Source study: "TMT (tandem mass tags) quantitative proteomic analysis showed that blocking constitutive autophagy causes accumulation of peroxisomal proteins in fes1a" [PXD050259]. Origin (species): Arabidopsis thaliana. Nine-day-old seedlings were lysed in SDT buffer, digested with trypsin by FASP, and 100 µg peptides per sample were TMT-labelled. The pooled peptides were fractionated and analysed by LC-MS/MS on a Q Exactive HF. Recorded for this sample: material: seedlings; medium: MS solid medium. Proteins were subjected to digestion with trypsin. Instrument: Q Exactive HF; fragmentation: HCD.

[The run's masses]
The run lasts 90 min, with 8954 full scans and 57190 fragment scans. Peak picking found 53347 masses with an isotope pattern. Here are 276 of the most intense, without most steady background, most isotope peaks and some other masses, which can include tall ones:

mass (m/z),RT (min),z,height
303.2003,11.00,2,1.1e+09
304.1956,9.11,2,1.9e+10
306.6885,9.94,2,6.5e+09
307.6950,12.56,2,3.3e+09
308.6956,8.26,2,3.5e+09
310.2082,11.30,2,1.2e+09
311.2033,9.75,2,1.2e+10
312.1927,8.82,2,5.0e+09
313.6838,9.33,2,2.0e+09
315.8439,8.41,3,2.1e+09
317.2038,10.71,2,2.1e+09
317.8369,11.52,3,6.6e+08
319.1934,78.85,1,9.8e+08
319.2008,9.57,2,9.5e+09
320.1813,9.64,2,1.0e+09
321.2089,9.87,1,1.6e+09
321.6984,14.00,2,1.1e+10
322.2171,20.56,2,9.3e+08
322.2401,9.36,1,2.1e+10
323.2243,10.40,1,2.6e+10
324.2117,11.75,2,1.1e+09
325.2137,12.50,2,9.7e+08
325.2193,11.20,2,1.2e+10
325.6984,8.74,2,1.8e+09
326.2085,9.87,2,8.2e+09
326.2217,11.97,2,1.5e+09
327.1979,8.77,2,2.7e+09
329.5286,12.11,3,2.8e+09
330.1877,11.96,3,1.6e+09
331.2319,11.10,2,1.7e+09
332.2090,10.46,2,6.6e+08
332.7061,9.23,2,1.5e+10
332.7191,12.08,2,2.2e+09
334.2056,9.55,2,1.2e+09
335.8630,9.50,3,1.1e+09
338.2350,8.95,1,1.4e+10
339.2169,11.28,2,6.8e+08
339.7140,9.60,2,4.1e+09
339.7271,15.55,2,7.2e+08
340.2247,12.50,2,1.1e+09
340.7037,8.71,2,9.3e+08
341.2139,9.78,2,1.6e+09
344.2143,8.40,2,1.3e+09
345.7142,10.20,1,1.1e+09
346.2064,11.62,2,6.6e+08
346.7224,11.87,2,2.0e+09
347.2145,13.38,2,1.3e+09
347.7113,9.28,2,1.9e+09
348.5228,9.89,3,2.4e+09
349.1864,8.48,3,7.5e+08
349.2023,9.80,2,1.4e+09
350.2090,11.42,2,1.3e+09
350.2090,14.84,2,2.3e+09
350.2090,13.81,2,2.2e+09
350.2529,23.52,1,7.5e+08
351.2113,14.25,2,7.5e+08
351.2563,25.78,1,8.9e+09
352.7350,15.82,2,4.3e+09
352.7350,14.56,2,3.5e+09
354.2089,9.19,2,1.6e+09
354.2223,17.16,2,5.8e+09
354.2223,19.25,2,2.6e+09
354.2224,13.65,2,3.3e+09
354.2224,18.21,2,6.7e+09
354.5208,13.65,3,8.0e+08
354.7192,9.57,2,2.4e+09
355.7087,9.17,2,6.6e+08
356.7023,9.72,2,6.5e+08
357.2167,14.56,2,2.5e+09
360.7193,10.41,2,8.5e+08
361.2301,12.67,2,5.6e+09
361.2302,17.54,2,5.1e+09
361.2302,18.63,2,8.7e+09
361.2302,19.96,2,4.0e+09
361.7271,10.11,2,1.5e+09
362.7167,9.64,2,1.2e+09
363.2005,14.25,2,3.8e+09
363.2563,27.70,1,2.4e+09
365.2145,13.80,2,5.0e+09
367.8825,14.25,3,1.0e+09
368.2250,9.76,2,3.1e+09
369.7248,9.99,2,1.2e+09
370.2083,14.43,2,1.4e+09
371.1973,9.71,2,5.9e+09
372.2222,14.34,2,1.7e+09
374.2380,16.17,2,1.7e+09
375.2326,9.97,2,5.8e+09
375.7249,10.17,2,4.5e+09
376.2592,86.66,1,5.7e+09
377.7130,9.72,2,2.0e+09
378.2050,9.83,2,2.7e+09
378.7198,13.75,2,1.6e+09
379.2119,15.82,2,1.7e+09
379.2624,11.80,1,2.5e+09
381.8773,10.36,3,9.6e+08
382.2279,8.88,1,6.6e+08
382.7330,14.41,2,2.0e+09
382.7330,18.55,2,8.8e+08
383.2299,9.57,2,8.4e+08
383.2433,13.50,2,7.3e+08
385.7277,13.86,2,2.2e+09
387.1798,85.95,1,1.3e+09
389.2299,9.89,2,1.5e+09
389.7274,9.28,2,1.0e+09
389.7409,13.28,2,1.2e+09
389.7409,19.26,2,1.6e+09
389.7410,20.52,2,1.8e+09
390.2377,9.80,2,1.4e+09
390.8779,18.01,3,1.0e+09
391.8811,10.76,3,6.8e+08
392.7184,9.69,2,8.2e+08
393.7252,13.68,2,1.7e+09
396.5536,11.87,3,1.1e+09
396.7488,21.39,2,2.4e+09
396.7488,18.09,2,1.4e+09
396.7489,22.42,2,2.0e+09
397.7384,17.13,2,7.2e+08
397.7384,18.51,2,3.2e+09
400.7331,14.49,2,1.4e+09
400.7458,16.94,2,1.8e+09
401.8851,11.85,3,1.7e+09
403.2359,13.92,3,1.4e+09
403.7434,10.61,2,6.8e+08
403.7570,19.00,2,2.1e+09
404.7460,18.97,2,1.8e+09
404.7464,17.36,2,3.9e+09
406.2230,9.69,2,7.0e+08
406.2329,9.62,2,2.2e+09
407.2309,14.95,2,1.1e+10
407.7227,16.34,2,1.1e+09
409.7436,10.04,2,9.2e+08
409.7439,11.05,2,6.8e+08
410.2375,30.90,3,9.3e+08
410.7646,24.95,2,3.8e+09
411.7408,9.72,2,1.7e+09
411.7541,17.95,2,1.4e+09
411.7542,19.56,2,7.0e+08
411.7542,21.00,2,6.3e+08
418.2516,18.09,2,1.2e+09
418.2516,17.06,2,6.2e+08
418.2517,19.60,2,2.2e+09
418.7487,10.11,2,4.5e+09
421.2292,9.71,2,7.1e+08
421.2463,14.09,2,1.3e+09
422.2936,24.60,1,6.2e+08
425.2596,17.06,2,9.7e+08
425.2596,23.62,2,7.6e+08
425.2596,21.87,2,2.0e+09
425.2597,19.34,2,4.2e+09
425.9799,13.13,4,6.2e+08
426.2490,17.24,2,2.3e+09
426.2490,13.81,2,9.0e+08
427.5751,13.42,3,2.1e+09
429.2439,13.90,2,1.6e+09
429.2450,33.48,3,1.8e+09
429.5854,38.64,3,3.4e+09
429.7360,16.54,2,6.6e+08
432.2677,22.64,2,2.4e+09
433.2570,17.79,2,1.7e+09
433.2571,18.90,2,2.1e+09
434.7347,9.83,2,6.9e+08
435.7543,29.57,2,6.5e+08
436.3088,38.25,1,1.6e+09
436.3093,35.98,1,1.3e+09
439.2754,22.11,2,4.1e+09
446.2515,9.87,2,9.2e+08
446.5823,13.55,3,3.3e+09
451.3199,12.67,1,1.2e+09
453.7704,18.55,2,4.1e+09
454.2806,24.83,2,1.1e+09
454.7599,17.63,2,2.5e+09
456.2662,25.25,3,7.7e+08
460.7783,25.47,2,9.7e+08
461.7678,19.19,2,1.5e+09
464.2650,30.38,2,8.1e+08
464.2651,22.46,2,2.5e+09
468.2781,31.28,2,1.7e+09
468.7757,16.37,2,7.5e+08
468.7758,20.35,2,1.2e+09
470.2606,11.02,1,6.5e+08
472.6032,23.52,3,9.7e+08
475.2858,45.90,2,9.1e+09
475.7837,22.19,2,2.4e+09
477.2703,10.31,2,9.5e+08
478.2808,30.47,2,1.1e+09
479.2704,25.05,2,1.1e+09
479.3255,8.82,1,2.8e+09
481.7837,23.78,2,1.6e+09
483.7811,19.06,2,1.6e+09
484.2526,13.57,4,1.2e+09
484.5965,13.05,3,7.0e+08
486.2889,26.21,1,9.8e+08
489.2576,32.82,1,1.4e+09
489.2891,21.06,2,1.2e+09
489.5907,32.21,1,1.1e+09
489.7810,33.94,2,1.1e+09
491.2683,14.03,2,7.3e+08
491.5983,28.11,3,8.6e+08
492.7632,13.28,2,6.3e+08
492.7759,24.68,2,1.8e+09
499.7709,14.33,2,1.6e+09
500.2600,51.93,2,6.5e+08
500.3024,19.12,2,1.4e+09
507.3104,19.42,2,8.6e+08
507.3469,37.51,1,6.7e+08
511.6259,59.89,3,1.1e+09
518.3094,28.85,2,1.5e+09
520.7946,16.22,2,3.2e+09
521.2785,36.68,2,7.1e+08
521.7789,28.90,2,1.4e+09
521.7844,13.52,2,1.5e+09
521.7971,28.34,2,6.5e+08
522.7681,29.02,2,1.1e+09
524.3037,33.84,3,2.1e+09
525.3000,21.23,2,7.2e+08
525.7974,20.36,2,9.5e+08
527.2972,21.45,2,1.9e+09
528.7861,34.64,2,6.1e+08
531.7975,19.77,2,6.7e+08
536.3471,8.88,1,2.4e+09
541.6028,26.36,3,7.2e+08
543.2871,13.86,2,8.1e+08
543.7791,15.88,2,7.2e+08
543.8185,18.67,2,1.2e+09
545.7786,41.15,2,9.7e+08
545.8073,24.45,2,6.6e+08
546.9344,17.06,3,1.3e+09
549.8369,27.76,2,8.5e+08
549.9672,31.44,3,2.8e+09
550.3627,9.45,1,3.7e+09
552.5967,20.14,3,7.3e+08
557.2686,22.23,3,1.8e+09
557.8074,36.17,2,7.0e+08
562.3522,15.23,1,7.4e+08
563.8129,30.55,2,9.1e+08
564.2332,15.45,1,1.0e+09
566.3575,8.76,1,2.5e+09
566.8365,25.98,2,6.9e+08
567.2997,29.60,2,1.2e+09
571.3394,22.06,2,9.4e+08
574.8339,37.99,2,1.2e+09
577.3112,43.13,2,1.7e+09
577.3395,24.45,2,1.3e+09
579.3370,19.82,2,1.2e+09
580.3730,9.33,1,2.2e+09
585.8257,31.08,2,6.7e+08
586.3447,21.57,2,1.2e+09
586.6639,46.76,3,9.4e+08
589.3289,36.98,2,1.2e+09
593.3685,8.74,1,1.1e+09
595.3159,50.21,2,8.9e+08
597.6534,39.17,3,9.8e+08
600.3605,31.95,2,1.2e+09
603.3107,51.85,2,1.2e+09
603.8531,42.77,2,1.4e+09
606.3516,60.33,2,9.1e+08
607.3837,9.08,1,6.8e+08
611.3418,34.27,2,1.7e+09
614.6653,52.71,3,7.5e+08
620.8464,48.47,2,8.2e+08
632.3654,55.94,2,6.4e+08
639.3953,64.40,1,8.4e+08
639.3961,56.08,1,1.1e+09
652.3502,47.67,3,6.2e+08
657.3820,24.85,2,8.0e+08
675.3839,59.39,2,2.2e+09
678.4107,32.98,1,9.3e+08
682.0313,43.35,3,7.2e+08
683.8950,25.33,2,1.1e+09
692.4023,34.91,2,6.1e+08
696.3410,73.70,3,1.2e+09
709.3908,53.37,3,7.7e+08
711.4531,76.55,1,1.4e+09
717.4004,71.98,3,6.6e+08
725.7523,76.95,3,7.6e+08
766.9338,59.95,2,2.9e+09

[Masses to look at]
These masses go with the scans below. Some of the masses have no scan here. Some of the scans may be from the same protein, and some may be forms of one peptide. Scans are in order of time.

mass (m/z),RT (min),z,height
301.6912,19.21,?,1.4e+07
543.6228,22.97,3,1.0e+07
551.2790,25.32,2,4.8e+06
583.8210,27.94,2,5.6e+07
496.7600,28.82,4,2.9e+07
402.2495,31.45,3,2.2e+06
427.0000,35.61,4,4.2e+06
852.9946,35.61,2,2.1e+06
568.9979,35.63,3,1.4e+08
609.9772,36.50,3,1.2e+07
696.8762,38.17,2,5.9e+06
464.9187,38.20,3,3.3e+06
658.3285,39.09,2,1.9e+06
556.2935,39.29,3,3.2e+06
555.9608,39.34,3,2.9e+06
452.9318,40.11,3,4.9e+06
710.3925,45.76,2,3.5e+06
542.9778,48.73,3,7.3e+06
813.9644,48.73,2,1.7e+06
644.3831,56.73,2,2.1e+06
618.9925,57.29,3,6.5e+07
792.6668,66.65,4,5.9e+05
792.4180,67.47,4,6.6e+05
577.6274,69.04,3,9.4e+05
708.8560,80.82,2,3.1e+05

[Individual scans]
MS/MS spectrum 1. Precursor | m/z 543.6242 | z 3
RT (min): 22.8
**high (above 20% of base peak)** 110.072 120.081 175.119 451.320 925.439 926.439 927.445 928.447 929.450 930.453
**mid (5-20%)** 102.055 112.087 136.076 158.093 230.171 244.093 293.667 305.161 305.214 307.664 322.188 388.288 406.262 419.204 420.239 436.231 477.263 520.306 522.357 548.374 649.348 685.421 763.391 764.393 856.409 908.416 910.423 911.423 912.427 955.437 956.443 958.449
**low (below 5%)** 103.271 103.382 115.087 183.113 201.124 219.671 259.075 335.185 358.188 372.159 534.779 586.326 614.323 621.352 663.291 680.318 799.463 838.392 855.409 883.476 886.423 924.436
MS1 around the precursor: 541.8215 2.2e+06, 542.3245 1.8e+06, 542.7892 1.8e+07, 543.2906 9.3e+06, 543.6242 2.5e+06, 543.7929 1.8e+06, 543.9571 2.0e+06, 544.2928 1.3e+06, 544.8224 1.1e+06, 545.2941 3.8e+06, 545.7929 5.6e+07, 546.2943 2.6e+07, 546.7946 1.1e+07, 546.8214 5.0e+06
Proposed sequence: (tmtpro)-DGHTN(deam)NYAK(tmtpro)
Estimated probability: 70%
Competing matches: (tmtpro)-DGHTNNYAK(tmtpro) selected as M+1 - 15%; (tmtpro)-DGHTNN(deam)YAK(tmtpro) - 5%
Peak annotations, assuming the first:
y1: 451.320
immonium H: 110.072
b2: 477.263
tag ion: 305.214
y2: 522.357
b3²⁺: 307.664
b1: 420.239
immonium Y: 136.076
y3: 685.421
y4: 799.463
b3: 614.323
b4²⁺: 358.188
a3: 586.326

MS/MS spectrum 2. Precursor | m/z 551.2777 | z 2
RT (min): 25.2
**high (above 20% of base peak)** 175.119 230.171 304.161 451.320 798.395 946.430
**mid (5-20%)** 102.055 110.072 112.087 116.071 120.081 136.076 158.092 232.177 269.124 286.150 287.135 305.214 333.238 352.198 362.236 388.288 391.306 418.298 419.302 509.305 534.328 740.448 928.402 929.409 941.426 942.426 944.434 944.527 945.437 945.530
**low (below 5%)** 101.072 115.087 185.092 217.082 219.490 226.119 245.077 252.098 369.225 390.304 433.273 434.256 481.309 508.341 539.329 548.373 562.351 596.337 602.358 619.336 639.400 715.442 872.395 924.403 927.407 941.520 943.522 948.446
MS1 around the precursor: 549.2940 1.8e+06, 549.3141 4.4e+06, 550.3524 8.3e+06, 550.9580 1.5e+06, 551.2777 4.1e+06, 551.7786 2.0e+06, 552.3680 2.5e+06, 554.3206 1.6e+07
Proposed sequence: (tmtpro)-GFSSDER
Estimated probability: 95%
Peak annotations:
y2: 304.161
y1: 175.119
b5: 798.395
tag ion: 305.214
y1-NH3: 158.092
immonium F: 120.081
immonium R-NH3: 112.087
y2-NH3: 287.135
b2: 509.305
b1: 362.236
immonium E: 102.055
y2-H2O: 286.150
b3: 596.337
a2: 481.309

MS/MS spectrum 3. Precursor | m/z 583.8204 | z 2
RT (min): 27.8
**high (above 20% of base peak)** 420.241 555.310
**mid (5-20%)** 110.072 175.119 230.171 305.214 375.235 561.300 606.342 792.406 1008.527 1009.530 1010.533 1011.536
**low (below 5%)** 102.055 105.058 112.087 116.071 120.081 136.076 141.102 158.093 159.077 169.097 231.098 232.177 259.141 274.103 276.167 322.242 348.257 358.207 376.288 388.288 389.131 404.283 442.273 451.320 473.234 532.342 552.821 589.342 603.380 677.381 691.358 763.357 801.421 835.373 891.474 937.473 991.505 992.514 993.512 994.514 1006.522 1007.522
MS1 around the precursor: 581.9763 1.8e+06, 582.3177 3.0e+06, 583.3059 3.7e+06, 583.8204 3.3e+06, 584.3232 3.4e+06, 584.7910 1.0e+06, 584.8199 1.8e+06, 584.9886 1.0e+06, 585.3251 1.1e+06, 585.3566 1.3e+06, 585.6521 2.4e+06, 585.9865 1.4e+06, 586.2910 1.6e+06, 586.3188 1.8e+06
Proposed sequence: (tmtpro)-VSDADVTR
Estimated probability: 99%
Peak annotations:
y3: 375.235
y5: 561.300
y1: 175.119
b5: 792.406
tag ion: 305.214
b3: 606.342
y2-NH3: 259.141
b1: 404.283
y2: 276.167
y1-NH3: 158.093
b7 M+1: 993.512
immonium R-NH3: 112.087
y7: 763.357
a1: 376.288
b7: 992.514
internal SDAD: 389.131
b6: 891.474
internal SDA: 274.103
y4-NH3: 473.234
b4: 677.381
y3-NH3: 358.207

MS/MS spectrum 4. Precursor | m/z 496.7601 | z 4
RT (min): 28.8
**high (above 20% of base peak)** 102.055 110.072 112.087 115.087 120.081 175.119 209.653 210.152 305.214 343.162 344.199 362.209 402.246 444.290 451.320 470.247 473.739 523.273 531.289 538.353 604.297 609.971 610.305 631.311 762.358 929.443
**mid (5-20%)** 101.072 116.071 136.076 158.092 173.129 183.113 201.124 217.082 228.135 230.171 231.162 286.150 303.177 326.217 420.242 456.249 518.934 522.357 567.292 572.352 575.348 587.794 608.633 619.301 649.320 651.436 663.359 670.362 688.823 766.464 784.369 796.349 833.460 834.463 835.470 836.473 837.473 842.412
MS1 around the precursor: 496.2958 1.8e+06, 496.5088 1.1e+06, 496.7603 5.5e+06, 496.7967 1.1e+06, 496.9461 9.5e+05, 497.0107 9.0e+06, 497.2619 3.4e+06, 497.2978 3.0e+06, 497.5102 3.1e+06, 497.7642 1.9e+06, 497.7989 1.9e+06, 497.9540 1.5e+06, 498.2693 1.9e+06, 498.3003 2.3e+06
Proposed sequence: (tmtpro)-RFDSEVSGDREVQR
Estimated probability: 99%
Peak annotations:
y1: 175.119
y5²⁺: 344.199
y11²⁺: 631.311
b3²⁺: 362.209
immonium F: 120.081
y9²⁺: 523.273
immonium R-NH3: 112.087
immonium E: 102.055
b5²⁺: 470.247
y8-NH3: 929.443
y3: 402.246
y13²⁺: 762.358
y8²⁺: 473.739
y4: 531.289
tag ion: 305.214
y12²⁺: 688.823
y7-NH3: 842.412
internal VQ: 228.135
y2: 303.177
y1-NH3: 158.092
internal SE: 217.082
y2-NH3: 286.150
b9²⁺: 649.320
immonium Q: 101.072
y5-NH3: 670.362
y10²⁺: 587.794
b1²⁺: 231.162

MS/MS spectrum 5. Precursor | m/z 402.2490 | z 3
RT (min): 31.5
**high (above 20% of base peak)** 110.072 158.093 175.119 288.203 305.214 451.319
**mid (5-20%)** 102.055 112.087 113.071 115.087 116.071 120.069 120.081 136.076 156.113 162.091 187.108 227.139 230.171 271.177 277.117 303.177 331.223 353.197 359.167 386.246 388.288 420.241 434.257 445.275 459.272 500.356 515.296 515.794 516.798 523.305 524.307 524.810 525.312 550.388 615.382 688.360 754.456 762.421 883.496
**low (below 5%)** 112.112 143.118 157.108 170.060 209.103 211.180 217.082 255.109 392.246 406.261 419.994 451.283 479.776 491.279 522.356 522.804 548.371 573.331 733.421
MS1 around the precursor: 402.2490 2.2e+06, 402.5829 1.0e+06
Proposed sequence: (tmtpro)-ERDVILR
Estimated probability: 85%
Peak annotations:
y1: 175.119
y1-NH3: 158.093
tag ion: 305.214
y2: 288.203
y4: 500.356
b3²⁺: 353.197
immonium R-NH3: 112.087
y5: 615.382
y2-NH3: 271.177
b1: 434.257
y6-NH3: 754.456
immonium E: 102.055
b3-NH3: 688.360
y6²⁺: 386.246
b5²⁺: 459.272
a1: 406.261
y1-H2O: 157.108
b2-NH3: 573.331

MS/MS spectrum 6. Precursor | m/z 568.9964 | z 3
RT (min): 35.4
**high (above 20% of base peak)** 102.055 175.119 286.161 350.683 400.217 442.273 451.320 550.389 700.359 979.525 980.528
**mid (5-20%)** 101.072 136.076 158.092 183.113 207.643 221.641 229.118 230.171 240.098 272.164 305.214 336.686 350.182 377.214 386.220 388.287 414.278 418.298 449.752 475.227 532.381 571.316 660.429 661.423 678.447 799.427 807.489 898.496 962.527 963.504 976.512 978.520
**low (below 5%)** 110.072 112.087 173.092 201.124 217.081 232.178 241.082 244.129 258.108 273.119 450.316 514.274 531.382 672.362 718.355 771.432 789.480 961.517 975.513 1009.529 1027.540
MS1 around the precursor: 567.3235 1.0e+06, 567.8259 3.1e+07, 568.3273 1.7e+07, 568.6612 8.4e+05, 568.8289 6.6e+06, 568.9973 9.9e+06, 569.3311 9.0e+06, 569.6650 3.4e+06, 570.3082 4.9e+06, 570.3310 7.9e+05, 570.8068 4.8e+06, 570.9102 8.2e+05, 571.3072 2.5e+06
Proposed sequence: (tmtpro)-HEEVVEQVK(tmtpro)
Estimated probability: 99%
Peak annotations:
b3²⁺: 350.683
y1: 451.320
b4²⁺: 400.217
b3: 700.359
y2: 550.389
b2²⁺: 286.161
b1: 442.273
immonium E: 102.055
b4: 799.427
tag ion: 305.214
y3-NH3: 661.423
b1²⁺: 221.641
b2: 571.316
y2-H2O: 532.381
y3: 678.447
y4: 807.489
immonium Q: 101.072
a1: 414.278
internal EQ-H2O: 240.098
b5²⁺: 449.752
internal EV: 229.118
b5: 898.496
a4: 771.432
b6: 1027.540
internal EV-CO: 201.124
y4-H2O: 789.480
internal EQ: 258.108
b6²⁺: 514.274
a3: 672.362
b6-H2O: 1009.529
immonium H: 110.072

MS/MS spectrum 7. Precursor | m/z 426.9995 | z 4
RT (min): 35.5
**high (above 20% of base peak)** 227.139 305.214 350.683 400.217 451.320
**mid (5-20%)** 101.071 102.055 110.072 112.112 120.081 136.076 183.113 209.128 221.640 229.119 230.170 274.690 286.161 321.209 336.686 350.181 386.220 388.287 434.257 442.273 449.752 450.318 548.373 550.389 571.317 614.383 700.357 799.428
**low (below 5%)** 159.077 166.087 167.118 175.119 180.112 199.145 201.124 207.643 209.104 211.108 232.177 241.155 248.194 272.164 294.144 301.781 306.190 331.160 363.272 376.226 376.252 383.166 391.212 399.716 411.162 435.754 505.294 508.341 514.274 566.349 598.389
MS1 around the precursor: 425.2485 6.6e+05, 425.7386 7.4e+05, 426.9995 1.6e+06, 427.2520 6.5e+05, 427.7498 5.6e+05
The same neutral mass as scan 6, in a different charge state and at about the same time. Shared peaks include scan 6's b3, b3²⁺, b4, b4²⁺, b5²⁺, b6²⁺, y1 and y2.
Proposed sequence: (tmtpro)-HEEVVEQVK(tmtpro)
Estimated probability: 99%
Peak annotations:
y1: 451.320
b3²⁺: 350.683
b4²⁺: 400.217
tag ion: 305.214
b2²⁺: 286.161
immonium E: 102.055
b3: 700.357
immonium H: 110.072
b1: 442.273
immonium Q: 101.071
b4: 799.428
y2: 550.389
b2: 571.317
b5²⁺: 449.752
b1²⁺: 221.640
internal EV: 229.119
internal EV-CO: 201.124
b6²⁺: 514.274
internal VV: 199.145
b4-H2O²⁺: 391.212
internal EV-H2O: 211.108

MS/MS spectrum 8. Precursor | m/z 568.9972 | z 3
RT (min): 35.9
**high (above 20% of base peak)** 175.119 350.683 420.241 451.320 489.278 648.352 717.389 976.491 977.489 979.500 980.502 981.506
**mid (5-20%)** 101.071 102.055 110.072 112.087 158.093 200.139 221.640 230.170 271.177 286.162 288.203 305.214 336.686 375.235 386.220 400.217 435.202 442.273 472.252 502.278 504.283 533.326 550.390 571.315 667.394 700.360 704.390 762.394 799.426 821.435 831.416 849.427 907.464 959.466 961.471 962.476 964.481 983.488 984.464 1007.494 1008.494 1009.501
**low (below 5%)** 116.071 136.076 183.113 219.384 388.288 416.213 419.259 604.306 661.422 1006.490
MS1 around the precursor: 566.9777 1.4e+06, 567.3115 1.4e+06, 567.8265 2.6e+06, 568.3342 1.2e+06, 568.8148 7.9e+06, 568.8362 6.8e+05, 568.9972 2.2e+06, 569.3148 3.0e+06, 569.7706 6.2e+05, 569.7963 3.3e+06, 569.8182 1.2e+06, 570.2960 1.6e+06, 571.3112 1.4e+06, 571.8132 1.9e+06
The same neutral mass as scan 7, in a different charge state and at about the same time. Shared peaks include that scan's b2, b2²⁺, b3, b3²⁺, b4, b4²⁺, y1 and y2.
Proposed sequence: (tmtpro)-HEEVVEQVK(tmtpro)
Estimated probability: 99%
Peak annotations:
b3²⁺: 350.683
y1: 451.320
b4²⁺: 400.217
b2²⁺: 286.162
b3: 700.360
y2: 550.390
tag ion: 305.214
b1: 442.273
immonium E: 102.055
immonium Q: 101.071
b4: 799.426
immonium H: 110.072
b1²⁺: 221.640
b2: 571.315
y3-NH3: 661.422
Likely interfering peptide: (tmtpro)-DLDNSIR (2+), giving y1 175.119, y2 288.203, y3 375.235, y4 489.278, b2 533.326, y5 604.306, b3 648.352, y6 717.389, b4 762.394, b5 849.427

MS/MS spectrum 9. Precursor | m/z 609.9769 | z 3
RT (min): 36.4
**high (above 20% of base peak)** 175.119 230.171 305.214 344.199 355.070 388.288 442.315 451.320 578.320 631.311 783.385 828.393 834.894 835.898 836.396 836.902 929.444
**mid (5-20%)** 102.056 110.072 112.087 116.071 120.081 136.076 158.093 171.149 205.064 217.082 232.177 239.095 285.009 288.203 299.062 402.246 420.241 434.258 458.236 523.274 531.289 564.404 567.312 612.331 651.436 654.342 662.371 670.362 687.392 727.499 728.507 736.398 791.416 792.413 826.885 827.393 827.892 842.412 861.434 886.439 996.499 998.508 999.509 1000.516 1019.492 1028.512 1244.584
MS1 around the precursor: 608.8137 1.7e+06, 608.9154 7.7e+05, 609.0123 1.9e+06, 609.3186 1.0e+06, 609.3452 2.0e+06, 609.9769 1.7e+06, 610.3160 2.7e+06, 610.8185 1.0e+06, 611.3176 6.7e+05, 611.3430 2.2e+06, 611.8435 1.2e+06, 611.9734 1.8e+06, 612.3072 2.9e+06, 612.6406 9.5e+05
Compared with scan 4, this peptide measures about 156.10 Da lighter. Recurring here: scan 4's y1, y3, y4, y5²⁺, y9²⁺ and y11²⁺.
Proposed sequence: (tmtpro)-FDSEVSGDREVQR
Estimated probability: 99%
Peak annotations:
y1: 175.119
y11²⁺: 631.311
y8-NH3: 929.444
b4: 783.385
y5²⁺: 344.199
tag ion: 305.214
immonium E: 102.056
y9²⁺: 523.274
b2: 567.312
y3: 402.246
b3: 654.342
y7-NH3: 842.412
immonium R-NH3: 112.087
y4: 531.289
immonium F: 120.081
y1-NH3: 158.093
y9-NH3: 1028.512
y5: 687.392
y11-NH3: 1244.584
y5-NH3: 670.362

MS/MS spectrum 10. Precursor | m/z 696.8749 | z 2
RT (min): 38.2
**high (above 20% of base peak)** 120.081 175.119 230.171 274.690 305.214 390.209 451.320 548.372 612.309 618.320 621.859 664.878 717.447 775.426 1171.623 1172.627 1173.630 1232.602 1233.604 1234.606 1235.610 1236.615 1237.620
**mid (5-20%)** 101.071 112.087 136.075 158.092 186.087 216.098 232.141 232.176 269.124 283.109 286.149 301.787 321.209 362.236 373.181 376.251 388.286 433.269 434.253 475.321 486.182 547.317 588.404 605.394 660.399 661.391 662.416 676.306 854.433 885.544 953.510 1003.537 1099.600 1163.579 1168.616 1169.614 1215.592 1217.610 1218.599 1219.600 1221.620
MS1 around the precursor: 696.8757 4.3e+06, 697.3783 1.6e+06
Proposed sequence: (tmtpro)-GANIDLDSQR
Estimated probability: 99%
Peak annotations:
y3: 390.209
y5: 618.320
y1: 175.119
b5: 775.426
tag ion: 305.214
b3: 547.317
b7: 1003.537
y1-NH3: 158.092
b1: 362.236
immonium Q: 101.071
immonium R-NH3: 112.087
y3-NH3: 373.181
b2: 433.269
y2-NH3: 286.149
b4: 660.399

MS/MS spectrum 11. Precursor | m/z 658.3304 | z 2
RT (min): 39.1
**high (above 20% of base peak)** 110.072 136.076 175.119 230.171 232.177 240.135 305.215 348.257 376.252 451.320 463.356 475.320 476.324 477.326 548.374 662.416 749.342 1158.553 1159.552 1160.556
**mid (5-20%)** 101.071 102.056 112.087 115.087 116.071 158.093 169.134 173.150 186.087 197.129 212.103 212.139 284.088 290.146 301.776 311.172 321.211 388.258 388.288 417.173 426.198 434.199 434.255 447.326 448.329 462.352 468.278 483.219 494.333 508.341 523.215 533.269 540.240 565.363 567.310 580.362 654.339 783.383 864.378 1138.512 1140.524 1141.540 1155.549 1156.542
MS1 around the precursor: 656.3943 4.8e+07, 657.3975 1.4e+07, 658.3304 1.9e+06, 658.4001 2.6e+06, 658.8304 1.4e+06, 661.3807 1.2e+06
Compared with scan 9, the neutral mass is about 512.26 Da lighter. Recurring here: scan 9's b2, b3, b4 and y1.
Proposed sequence: (tmtpro)-FDSEVSGDR
Estimated probability: 90%
Peak annotations:
y1: 175.119
y7: 749.342
tag ion: 305.215
b4: 783.383
y5: 533.269
y1-NH3: 158.093
immonium E: 102.056
b2: 567.310
b8: 1141.540
immonium R-NH3: 112.087
b3: 654.339
y8: 864.378
y4: 434.199
y4-NH3: 417.173
y2: 290.146

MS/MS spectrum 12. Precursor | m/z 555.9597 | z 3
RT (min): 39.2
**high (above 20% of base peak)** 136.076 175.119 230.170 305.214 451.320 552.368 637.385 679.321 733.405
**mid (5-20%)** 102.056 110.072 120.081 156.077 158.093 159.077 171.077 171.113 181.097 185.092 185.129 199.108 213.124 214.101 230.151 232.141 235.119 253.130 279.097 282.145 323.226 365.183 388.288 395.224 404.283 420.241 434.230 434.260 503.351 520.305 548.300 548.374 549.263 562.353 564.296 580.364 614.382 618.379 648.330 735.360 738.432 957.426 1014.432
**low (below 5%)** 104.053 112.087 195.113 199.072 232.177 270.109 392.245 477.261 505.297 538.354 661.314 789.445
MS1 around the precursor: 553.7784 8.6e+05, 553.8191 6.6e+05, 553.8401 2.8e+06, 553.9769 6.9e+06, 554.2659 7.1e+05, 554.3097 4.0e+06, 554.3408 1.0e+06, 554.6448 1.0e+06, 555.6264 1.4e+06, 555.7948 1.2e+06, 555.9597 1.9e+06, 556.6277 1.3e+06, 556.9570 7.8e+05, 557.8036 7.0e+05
Proposed sequence: (tmtpro)-VVDDPTSVDGTTR
Estimated probability: 99%
Peak annotations:
b4: 733.405
y1: 175.119
tag ion: 305.214
b1: 404.283
y5: 549.263
y7: 735.360
b3: 618.379
y1-NH3: 158.093
y6: 648.330
b2: 503.351
immonium R-NH3: 112.087

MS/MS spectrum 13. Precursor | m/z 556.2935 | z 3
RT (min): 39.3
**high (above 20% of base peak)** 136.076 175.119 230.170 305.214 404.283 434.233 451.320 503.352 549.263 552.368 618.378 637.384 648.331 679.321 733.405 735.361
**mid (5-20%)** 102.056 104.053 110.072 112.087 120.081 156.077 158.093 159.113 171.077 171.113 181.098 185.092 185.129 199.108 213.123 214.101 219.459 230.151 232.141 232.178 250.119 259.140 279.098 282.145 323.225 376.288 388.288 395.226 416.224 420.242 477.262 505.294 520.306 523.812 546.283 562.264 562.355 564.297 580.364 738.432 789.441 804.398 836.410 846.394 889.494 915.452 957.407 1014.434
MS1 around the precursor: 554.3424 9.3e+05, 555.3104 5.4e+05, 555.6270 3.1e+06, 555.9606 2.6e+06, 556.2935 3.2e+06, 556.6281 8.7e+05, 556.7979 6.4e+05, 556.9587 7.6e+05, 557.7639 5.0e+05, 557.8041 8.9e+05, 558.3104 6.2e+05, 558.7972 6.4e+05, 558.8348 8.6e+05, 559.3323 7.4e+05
Proposed sequence: (tmtpro)-VVDDPTSVDGTTR selected as M+1
Estimated probability: 99%
Peak annotations:
b4: 733.405
y4: 434.233
b1: 404.283
y5: 549.263
y1: 175.119
y7: 735.361
tag ion: 305.214
b3: 618.378
b2: 503.352
y6: 648.331
y8: 836.410
a1: 376.288
y1-NH3: 158.093
y2-NH3: 259.140
y9-H2O: 915.452
immonium R-NH3: 112.087
y4-H2O: 416.224

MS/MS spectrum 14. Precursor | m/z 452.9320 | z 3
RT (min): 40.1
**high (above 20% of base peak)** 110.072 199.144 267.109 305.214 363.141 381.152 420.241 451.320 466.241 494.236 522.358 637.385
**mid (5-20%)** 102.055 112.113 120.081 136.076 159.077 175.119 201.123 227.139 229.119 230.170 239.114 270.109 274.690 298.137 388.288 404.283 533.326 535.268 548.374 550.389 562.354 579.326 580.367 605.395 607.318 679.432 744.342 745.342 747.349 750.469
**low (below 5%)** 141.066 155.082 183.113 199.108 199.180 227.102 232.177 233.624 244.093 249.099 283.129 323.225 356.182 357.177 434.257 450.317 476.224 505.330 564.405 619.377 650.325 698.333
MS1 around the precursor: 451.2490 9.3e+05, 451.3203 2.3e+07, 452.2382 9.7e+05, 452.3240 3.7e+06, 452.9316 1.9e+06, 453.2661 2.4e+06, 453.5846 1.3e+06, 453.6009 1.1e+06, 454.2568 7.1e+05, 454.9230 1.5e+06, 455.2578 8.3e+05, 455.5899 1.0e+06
Proposed sequence: HENIIIDAK(tmtpro)
Estimated probability: 99%
Peak annotations:
y1: 451.320
b4: 494.236
b3: 381.152
immonium H: 110.072
b3-H2O: 363.141
a4: 466.241
b2: 267.109
y2: 522.358
y3: 637.385
tag ion: 305.214
b5: 607.318
immonium E: 102.055
internal ID: 229.119
a5: 579.326
y4: 750.469
a2: 239.114
internal ID-CO: 201.123
b2-H2O: 249.099
internal EN: 244.093
y3-H2O: 619.377
internal ENI: 357.177
y2-NH3: 505.330
b4-H2O: 476.224

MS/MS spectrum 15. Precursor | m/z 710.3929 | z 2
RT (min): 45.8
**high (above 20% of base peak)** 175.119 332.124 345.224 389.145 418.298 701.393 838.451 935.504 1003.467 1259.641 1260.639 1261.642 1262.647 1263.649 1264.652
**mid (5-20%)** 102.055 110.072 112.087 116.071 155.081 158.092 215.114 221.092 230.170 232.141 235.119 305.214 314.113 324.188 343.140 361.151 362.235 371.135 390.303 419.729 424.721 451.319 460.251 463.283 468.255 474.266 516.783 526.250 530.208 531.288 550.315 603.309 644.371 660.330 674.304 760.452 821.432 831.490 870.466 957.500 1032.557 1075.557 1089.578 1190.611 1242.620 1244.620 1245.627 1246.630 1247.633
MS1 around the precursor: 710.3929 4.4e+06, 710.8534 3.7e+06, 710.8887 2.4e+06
Proposed sequence: (tmtpro)-GTSPIAEDIGR
Estimated probability: 99%
Peak annotations:
y3: 345.224
y1: 175.119
p-H2O²⁺: 701.393
tag ion: 305.214
b8: 1075.557
b3: 550.315
y4: 460.251
y1-NH3: 158.092
y8: 870.466
immonium R-NH3: 112.087
b5: 760.452
y2-NH3: 215.114
b2: 463.283
y2: 232.141
internal PIAED: 526.250
b1: 362.235
y9: 957.500
y6: 660.330
b6: 831.490
immonium E: 102.055

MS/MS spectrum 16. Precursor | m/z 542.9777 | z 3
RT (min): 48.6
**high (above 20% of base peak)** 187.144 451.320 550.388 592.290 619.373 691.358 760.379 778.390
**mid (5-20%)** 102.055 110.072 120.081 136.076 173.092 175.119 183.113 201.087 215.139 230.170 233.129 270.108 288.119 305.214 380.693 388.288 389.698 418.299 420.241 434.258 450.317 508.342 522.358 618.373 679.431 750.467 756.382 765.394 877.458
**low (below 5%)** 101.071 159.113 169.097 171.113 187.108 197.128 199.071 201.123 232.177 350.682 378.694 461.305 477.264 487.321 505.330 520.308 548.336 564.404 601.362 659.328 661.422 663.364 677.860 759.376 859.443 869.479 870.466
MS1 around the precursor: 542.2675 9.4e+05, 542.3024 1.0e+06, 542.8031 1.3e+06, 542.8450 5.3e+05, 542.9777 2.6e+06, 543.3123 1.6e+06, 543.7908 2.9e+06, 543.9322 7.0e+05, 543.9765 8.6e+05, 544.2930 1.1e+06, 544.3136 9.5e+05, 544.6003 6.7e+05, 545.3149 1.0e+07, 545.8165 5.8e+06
Proposed sequence: (tmtpro)-DGDVSVAEVK(tmtpro)
Estimated probability: 99%
Peak annotations:
y1: 451.320
b5-H2O: 760.379
b3: 592.290
b5: 778.390
y2: 550.388
b4: 691.358
immonium E: 102.055
tag ion: 305.214
y3: 679.431
internal AE: 201.087
y4: 750.467
internal AE-CO: 173.092
b1: 420.241
b6: 877.458
internal VS-H2O: 169.097
internal VS: 187.108
b2: 477.264
a4: 663.364
b6-H2O: 859.443
internal VS-CO: 159.113
internal VA: 171.113
y3-H2O: 661.422

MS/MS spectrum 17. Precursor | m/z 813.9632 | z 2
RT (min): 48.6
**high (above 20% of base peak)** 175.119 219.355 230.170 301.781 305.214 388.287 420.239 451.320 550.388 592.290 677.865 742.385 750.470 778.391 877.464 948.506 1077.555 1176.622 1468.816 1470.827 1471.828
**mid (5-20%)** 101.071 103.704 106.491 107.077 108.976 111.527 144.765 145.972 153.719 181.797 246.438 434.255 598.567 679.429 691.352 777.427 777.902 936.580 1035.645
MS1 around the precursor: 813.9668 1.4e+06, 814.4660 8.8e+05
Same neutral mass as scan 16, at another charge and at about the same time. The peaks in common include that scan's b3, b4, b5, b6, y1, y2, y3 and y4.
Proposed sequence: (tmtpro)-DGDVSVAEVK(tmtpro)
Estimated probability: 99%
Peak annotations:
y1: 451.320
b3: 592.290
y4: 750.470
tag ion: 305.214
y2: 550.388
b1: 420.239
b8: 1077.555
b5: 778.391
b6: 877.464
b7: 948.506
b9: 1176.622
y7: 1035.645
y6: 936.580
b4: 691.352
y3: 679.429

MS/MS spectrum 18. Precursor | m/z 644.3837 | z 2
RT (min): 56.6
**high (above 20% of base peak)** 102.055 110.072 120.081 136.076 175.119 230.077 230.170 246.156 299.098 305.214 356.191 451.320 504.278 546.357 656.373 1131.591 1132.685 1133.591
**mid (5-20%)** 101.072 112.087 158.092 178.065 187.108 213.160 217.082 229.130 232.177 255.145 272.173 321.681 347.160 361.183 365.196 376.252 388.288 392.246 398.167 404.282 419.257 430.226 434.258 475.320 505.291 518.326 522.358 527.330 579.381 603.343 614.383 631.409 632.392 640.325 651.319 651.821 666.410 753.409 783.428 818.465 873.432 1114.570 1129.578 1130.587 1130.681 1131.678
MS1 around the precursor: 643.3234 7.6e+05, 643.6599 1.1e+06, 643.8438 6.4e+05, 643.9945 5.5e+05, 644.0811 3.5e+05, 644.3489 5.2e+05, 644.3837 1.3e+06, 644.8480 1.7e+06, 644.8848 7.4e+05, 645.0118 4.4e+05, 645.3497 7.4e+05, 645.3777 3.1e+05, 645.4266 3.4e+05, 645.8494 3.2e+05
Proposed sequence: (tmtpro)-VLDEGVVPR
Estimated probability: 99%
Peak annotations:
y1: 175.119
y6: 656.373
tag ion: 305.214
immonium E: 102.055
b3-H2O: 614.383
y1-NH3: 158.092
y5: 527.330
y2-NH3: 255.145
b1: 404.282
b5: 818.465
immonium R-NH3: 112.087
y2: 272.173
b3: 632.392

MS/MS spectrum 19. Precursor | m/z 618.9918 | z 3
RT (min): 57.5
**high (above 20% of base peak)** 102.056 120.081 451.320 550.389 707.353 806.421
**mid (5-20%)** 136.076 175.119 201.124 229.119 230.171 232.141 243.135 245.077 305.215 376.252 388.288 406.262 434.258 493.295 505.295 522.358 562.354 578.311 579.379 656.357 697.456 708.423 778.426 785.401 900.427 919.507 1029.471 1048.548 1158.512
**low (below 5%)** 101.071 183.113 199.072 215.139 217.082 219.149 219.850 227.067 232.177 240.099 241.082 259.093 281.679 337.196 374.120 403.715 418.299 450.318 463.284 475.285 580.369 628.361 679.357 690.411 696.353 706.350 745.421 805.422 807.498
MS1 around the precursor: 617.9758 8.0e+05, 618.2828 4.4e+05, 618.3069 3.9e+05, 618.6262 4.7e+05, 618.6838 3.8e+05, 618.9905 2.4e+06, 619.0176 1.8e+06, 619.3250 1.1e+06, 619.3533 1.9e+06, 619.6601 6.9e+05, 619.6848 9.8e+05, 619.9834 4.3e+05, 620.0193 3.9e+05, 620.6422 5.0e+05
Proposed sequence: (tmtpro)-TSYEDEEFVK(tmtpro)
Estimated probability: 99%
Peak annotations:
y1: 451.320
immonium F: 120.081
immonium E: 102.056
y2: 550.389
b5: 900.427
immonium Y: 136.076
b4: 785.401
tag ion: 305.215
b3: 656.357
b7: 1158.512
b2: 493.295
b6: 1029.471
y3: 697.456
b1: 406.262
b2-H2O: 475.285
a3: 628.361
internal EDE: 374.120
Likely interfering peptide: (tmtpro)-ASDEVLEVEQK(tmtpro) (3+), giving b2 463.284, b3 578.311, y2 579.379, b4 707.353, y3 708.423, b5 806.421, b6 919.507, b7 1048.548

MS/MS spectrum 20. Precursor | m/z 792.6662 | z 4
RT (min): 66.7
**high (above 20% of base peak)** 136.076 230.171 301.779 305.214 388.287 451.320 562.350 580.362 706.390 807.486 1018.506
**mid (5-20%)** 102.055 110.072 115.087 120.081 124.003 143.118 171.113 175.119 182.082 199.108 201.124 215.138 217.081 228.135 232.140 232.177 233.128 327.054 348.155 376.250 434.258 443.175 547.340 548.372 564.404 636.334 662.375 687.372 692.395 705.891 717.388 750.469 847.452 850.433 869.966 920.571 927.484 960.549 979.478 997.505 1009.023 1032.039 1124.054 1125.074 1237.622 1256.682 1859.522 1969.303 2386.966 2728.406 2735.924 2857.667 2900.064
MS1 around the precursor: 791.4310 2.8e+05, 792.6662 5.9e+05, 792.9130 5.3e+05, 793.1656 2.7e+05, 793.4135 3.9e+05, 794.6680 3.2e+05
Proposed sequence: (tmtpro)-AMEVDEK(tmtpro)PTEDYNDIGGLEK(tmtpro) selected as M+2
Estimated probability: 80%
Competing matches: (tmtpro)-AMEVDEK(tmtpro)PTEDYN(deam)DIGGLEK(tmtpro) selected as M+1 - 20%
Peak annotations, assuming the first:
y1: 451.320
b7²⁺: 706.390
y2: 580.362
immonium Y: 136.076
y5: 807.486
tag ion: 305.214
y2-H2O: 562.350
b11²⁺: 927.484
internal PTED: 443.175
b5: 850.433
internal IG: 171.113
y4: 750.469
b3: 636.334
b1: 376.250
b4-H2O: 717.388
internal IGG: 228.135
internal IG-CO: 143.118
immonium E: 102.055
y17-H2O²⁺: 1256.682
y6: 920.571
b10²⁺: 869.966
b6: 979.478
b12²⁺: 1009.023
internal PT: 199.108

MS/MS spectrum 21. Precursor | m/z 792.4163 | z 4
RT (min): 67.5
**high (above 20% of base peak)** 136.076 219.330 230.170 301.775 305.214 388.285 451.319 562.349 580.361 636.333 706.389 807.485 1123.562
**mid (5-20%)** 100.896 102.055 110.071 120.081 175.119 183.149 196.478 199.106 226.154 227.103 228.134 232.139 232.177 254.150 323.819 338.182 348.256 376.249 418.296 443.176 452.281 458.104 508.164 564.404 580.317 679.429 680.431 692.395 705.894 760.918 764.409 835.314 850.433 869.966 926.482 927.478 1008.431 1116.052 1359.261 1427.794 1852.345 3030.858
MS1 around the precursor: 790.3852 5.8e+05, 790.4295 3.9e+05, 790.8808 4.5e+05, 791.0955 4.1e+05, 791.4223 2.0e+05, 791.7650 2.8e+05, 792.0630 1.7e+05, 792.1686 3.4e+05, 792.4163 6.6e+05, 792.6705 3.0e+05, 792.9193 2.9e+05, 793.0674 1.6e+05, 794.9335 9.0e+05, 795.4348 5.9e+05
Proposed sequence: (tmtpro)-AMEVDEK(tmtpro)PTEDYNDIGGLEK(tmtpro) selected as M+1
Estimated probability: 90%
Competing matches: (tmtpro)-AMEVDEK(tmtpro)PTEDYN(deam)DIGGLEK(tmtpro) - 10%
Peak annotations, assuming the first:
y1: 451.319
y2: 580.361
b7²⁺: 706.389
y5: 807.485
immonium Y: 136.076
tag ion: 305.214
b14²⁺: 1123.562
b3: 636.333
y2-H2O: 562.349
b11²⁺: 927.478
b5: 850.433
internal PTED: 443.176
b1: 376.249
b10²⁺: 869.966
immonium E: 102.055
internal PT: 199.106
internal DYND: 508.164
y6-NH3²⁺: 452.281
a1: 348.256
internal IGG: 228.134

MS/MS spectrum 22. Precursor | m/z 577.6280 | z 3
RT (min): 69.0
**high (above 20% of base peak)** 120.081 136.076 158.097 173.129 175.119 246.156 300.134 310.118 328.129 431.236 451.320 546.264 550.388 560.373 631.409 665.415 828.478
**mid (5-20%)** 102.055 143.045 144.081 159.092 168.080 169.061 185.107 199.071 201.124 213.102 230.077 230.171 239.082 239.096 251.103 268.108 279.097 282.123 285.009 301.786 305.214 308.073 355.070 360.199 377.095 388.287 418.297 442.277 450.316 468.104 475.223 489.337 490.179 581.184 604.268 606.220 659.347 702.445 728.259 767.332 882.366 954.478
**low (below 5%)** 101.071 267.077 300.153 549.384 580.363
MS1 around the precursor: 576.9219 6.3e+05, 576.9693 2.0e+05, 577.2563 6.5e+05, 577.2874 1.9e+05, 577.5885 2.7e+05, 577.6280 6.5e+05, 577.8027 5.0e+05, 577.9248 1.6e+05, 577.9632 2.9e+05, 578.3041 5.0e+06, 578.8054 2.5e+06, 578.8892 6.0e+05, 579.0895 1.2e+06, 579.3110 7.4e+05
Proposed sequence: (tmtpro)-IAAAAFDYENDAR
Estimated probability: 99%
Peak annotations:
immonium F: 120.081
immonium Y: 136.076
b3: 560.373
b4: 631.409
y2: 246.156
y1: 175.119
b2: 489.337
b5: 702.445
y6: 767.332
tag ion: 305.214
y7: 882.366
b1: 418.297
y5: 604.268
y4: 475.223
immonium E: 102.055

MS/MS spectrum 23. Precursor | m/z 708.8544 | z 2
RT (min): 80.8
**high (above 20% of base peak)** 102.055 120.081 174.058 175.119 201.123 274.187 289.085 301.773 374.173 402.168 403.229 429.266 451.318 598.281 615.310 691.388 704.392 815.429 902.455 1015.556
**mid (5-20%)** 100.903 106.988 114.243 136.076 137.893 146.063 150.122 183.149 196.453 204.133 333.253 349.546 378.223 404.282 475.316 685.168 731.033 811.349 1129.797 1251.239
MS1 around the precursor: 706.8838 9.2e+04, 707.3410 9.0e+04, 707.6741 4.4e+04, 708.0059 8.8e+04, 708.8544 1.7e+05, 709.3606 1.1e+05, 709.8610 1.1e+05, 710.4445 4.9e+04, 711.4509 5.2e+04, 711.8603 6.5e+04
Proposed sequence: (ac)-MDLLSSLPDEVR
Estimated probability: 99%
Peak annotations:
y8: 902.455
b2: 289.085
y5: 615.310
b1: 174.058
b3: 402.168
y1: 175.119
y3: 403.229
y2: 274.187
a3: 374.173
y5-NH3: 598.281
internal LS: 201.123
immonium E: 102.055
y7: 815.429
a1: 146.063

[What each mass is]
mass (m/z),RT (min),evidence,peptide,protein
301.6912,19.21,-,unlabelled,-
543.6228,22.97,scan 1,(tmtpro)-DGHTN(deam)NYAK(tmtpro) (uncertain),hypothetical protein (A0A7G2ETE3)
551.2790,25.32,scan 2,(tmtpro)-GFSSDER,RPT5A
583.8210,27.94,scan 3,(tmtpro)-VSDADVTR,MPPbeta
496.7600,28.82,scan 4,(tmtpro)-RFDSEVSGDREVQR,RPT5A (or a close relative)
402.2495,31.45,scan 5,(tmtpro)-ERDVILR,MPPbeta
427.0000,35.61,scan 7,(tmtpro)-HEEVVEQVK(tmtpro),MPPbeta
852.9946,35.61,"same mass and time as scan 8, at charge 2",(tmtpro)-HEEVVEQVK(tmtpro),MPPbeta
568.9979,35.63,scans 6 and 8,(tmtpro)-HEEVVEQVK(tmtpro),MPPbeta
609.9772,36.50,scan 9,(tmtpro)-FDSEVSGDREVQR,RPT5A (or a close relative)
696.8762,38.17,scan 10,(tmtpro)-GANIDLDSQR,RPT5A (or a close relative)
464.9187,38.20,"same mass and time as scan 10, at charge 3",(tmtpro)-GANIDLDSQR,RPT5A (or a close relative)
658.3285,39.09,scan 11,(tmtpro)-FDSEVSGDR,RPT5A (or a close relative)
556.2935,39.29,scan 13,(tmtpro)-VVDDPTSVDGTTR selected as M+1,hypothetical protein (A0A7G2ETE3)
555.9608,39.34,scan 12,(tmtpro)-VVDDPTSVDGTTR,hypothetical protein (A0A7G2ETE3)
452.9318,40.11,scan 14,HENIIIDAK(tmtpro),At2g19940
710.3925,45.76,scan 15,(tmtpro)-GTSPIAEDIGR,MPPbeta
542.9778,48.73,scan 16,(tmtpro)-DGDVSVAEVK(tmtpro),hypothetical protein (A0A7G2ETE3)
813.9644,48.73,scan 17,(tmtpro)-DGDVSVAEVK(tmtpro),hypothetical protein (A0A7G2ETE3)
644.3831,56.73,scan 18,(tmtpro)-VLDEGVVPR,At2g19940
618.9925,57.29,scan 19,(tmtpro)-TSYEDEEFVK(tmtpro),At2g19940
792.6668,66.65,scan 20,(tmtpro)-AMEVDEK(tmtpro)PTEDYNDIGGLEK(tmtpro) selected as M+2 (uncertain),RPT5A (or a close relative)
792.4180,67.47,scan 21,(tmtpro)-AMEVDEK(tmtpro)PTEDYNDIGGLEK(tmtpro) selected as M+1,RPT5A (or a close relative)
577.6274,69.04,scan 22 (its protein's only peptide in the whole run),(tmtpro)-IAAAAFDYENDAR,AT3g02420/F16B3_5 (Q9M898) (rests on one peptide)
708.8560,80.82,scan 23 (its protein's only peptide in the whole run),(ac)-MDLLSSLPDEVR,At3g03040 (rests on one peptide)

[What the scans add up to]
- Scans 1, 12, 13, 16 and 17: 3 peptides of hypothetical protein (AT9943_LOCUS13405, A0A7G2ETE3). These scans cover residues 281-290 and 721-742 of its 772 residues.
- Scans 2, 4, 9, 10, 11, 20 and 21: 6 peptides of 26S proteasome regulatory subunit 6A homolog A (RPT5A, Q9SEI2). These scans cover residues 93-102, 159-178, 280-293 and 304-310 of its 424 residues. 5 of the peptides could also come from a close relative.
- Scans 3, 5, 6, 7, 8 and 15: 4 peptides of Probable mitochondrial-processing peptidase subunit beta, mitochondrial (MPPbeta, Q42290). These scans cover residues 214-220, 289-297, 434-441 and 456-466 of its 531 residues.
- Scans 14, 18 and 19: 3 peptides of Probable N-acetyl-gamma-glutamyl-phosphate reductase, chloroplastic (At2g19940, Q93Z70). These scans cover residues 225-233 and 320-338 of its 401 residues.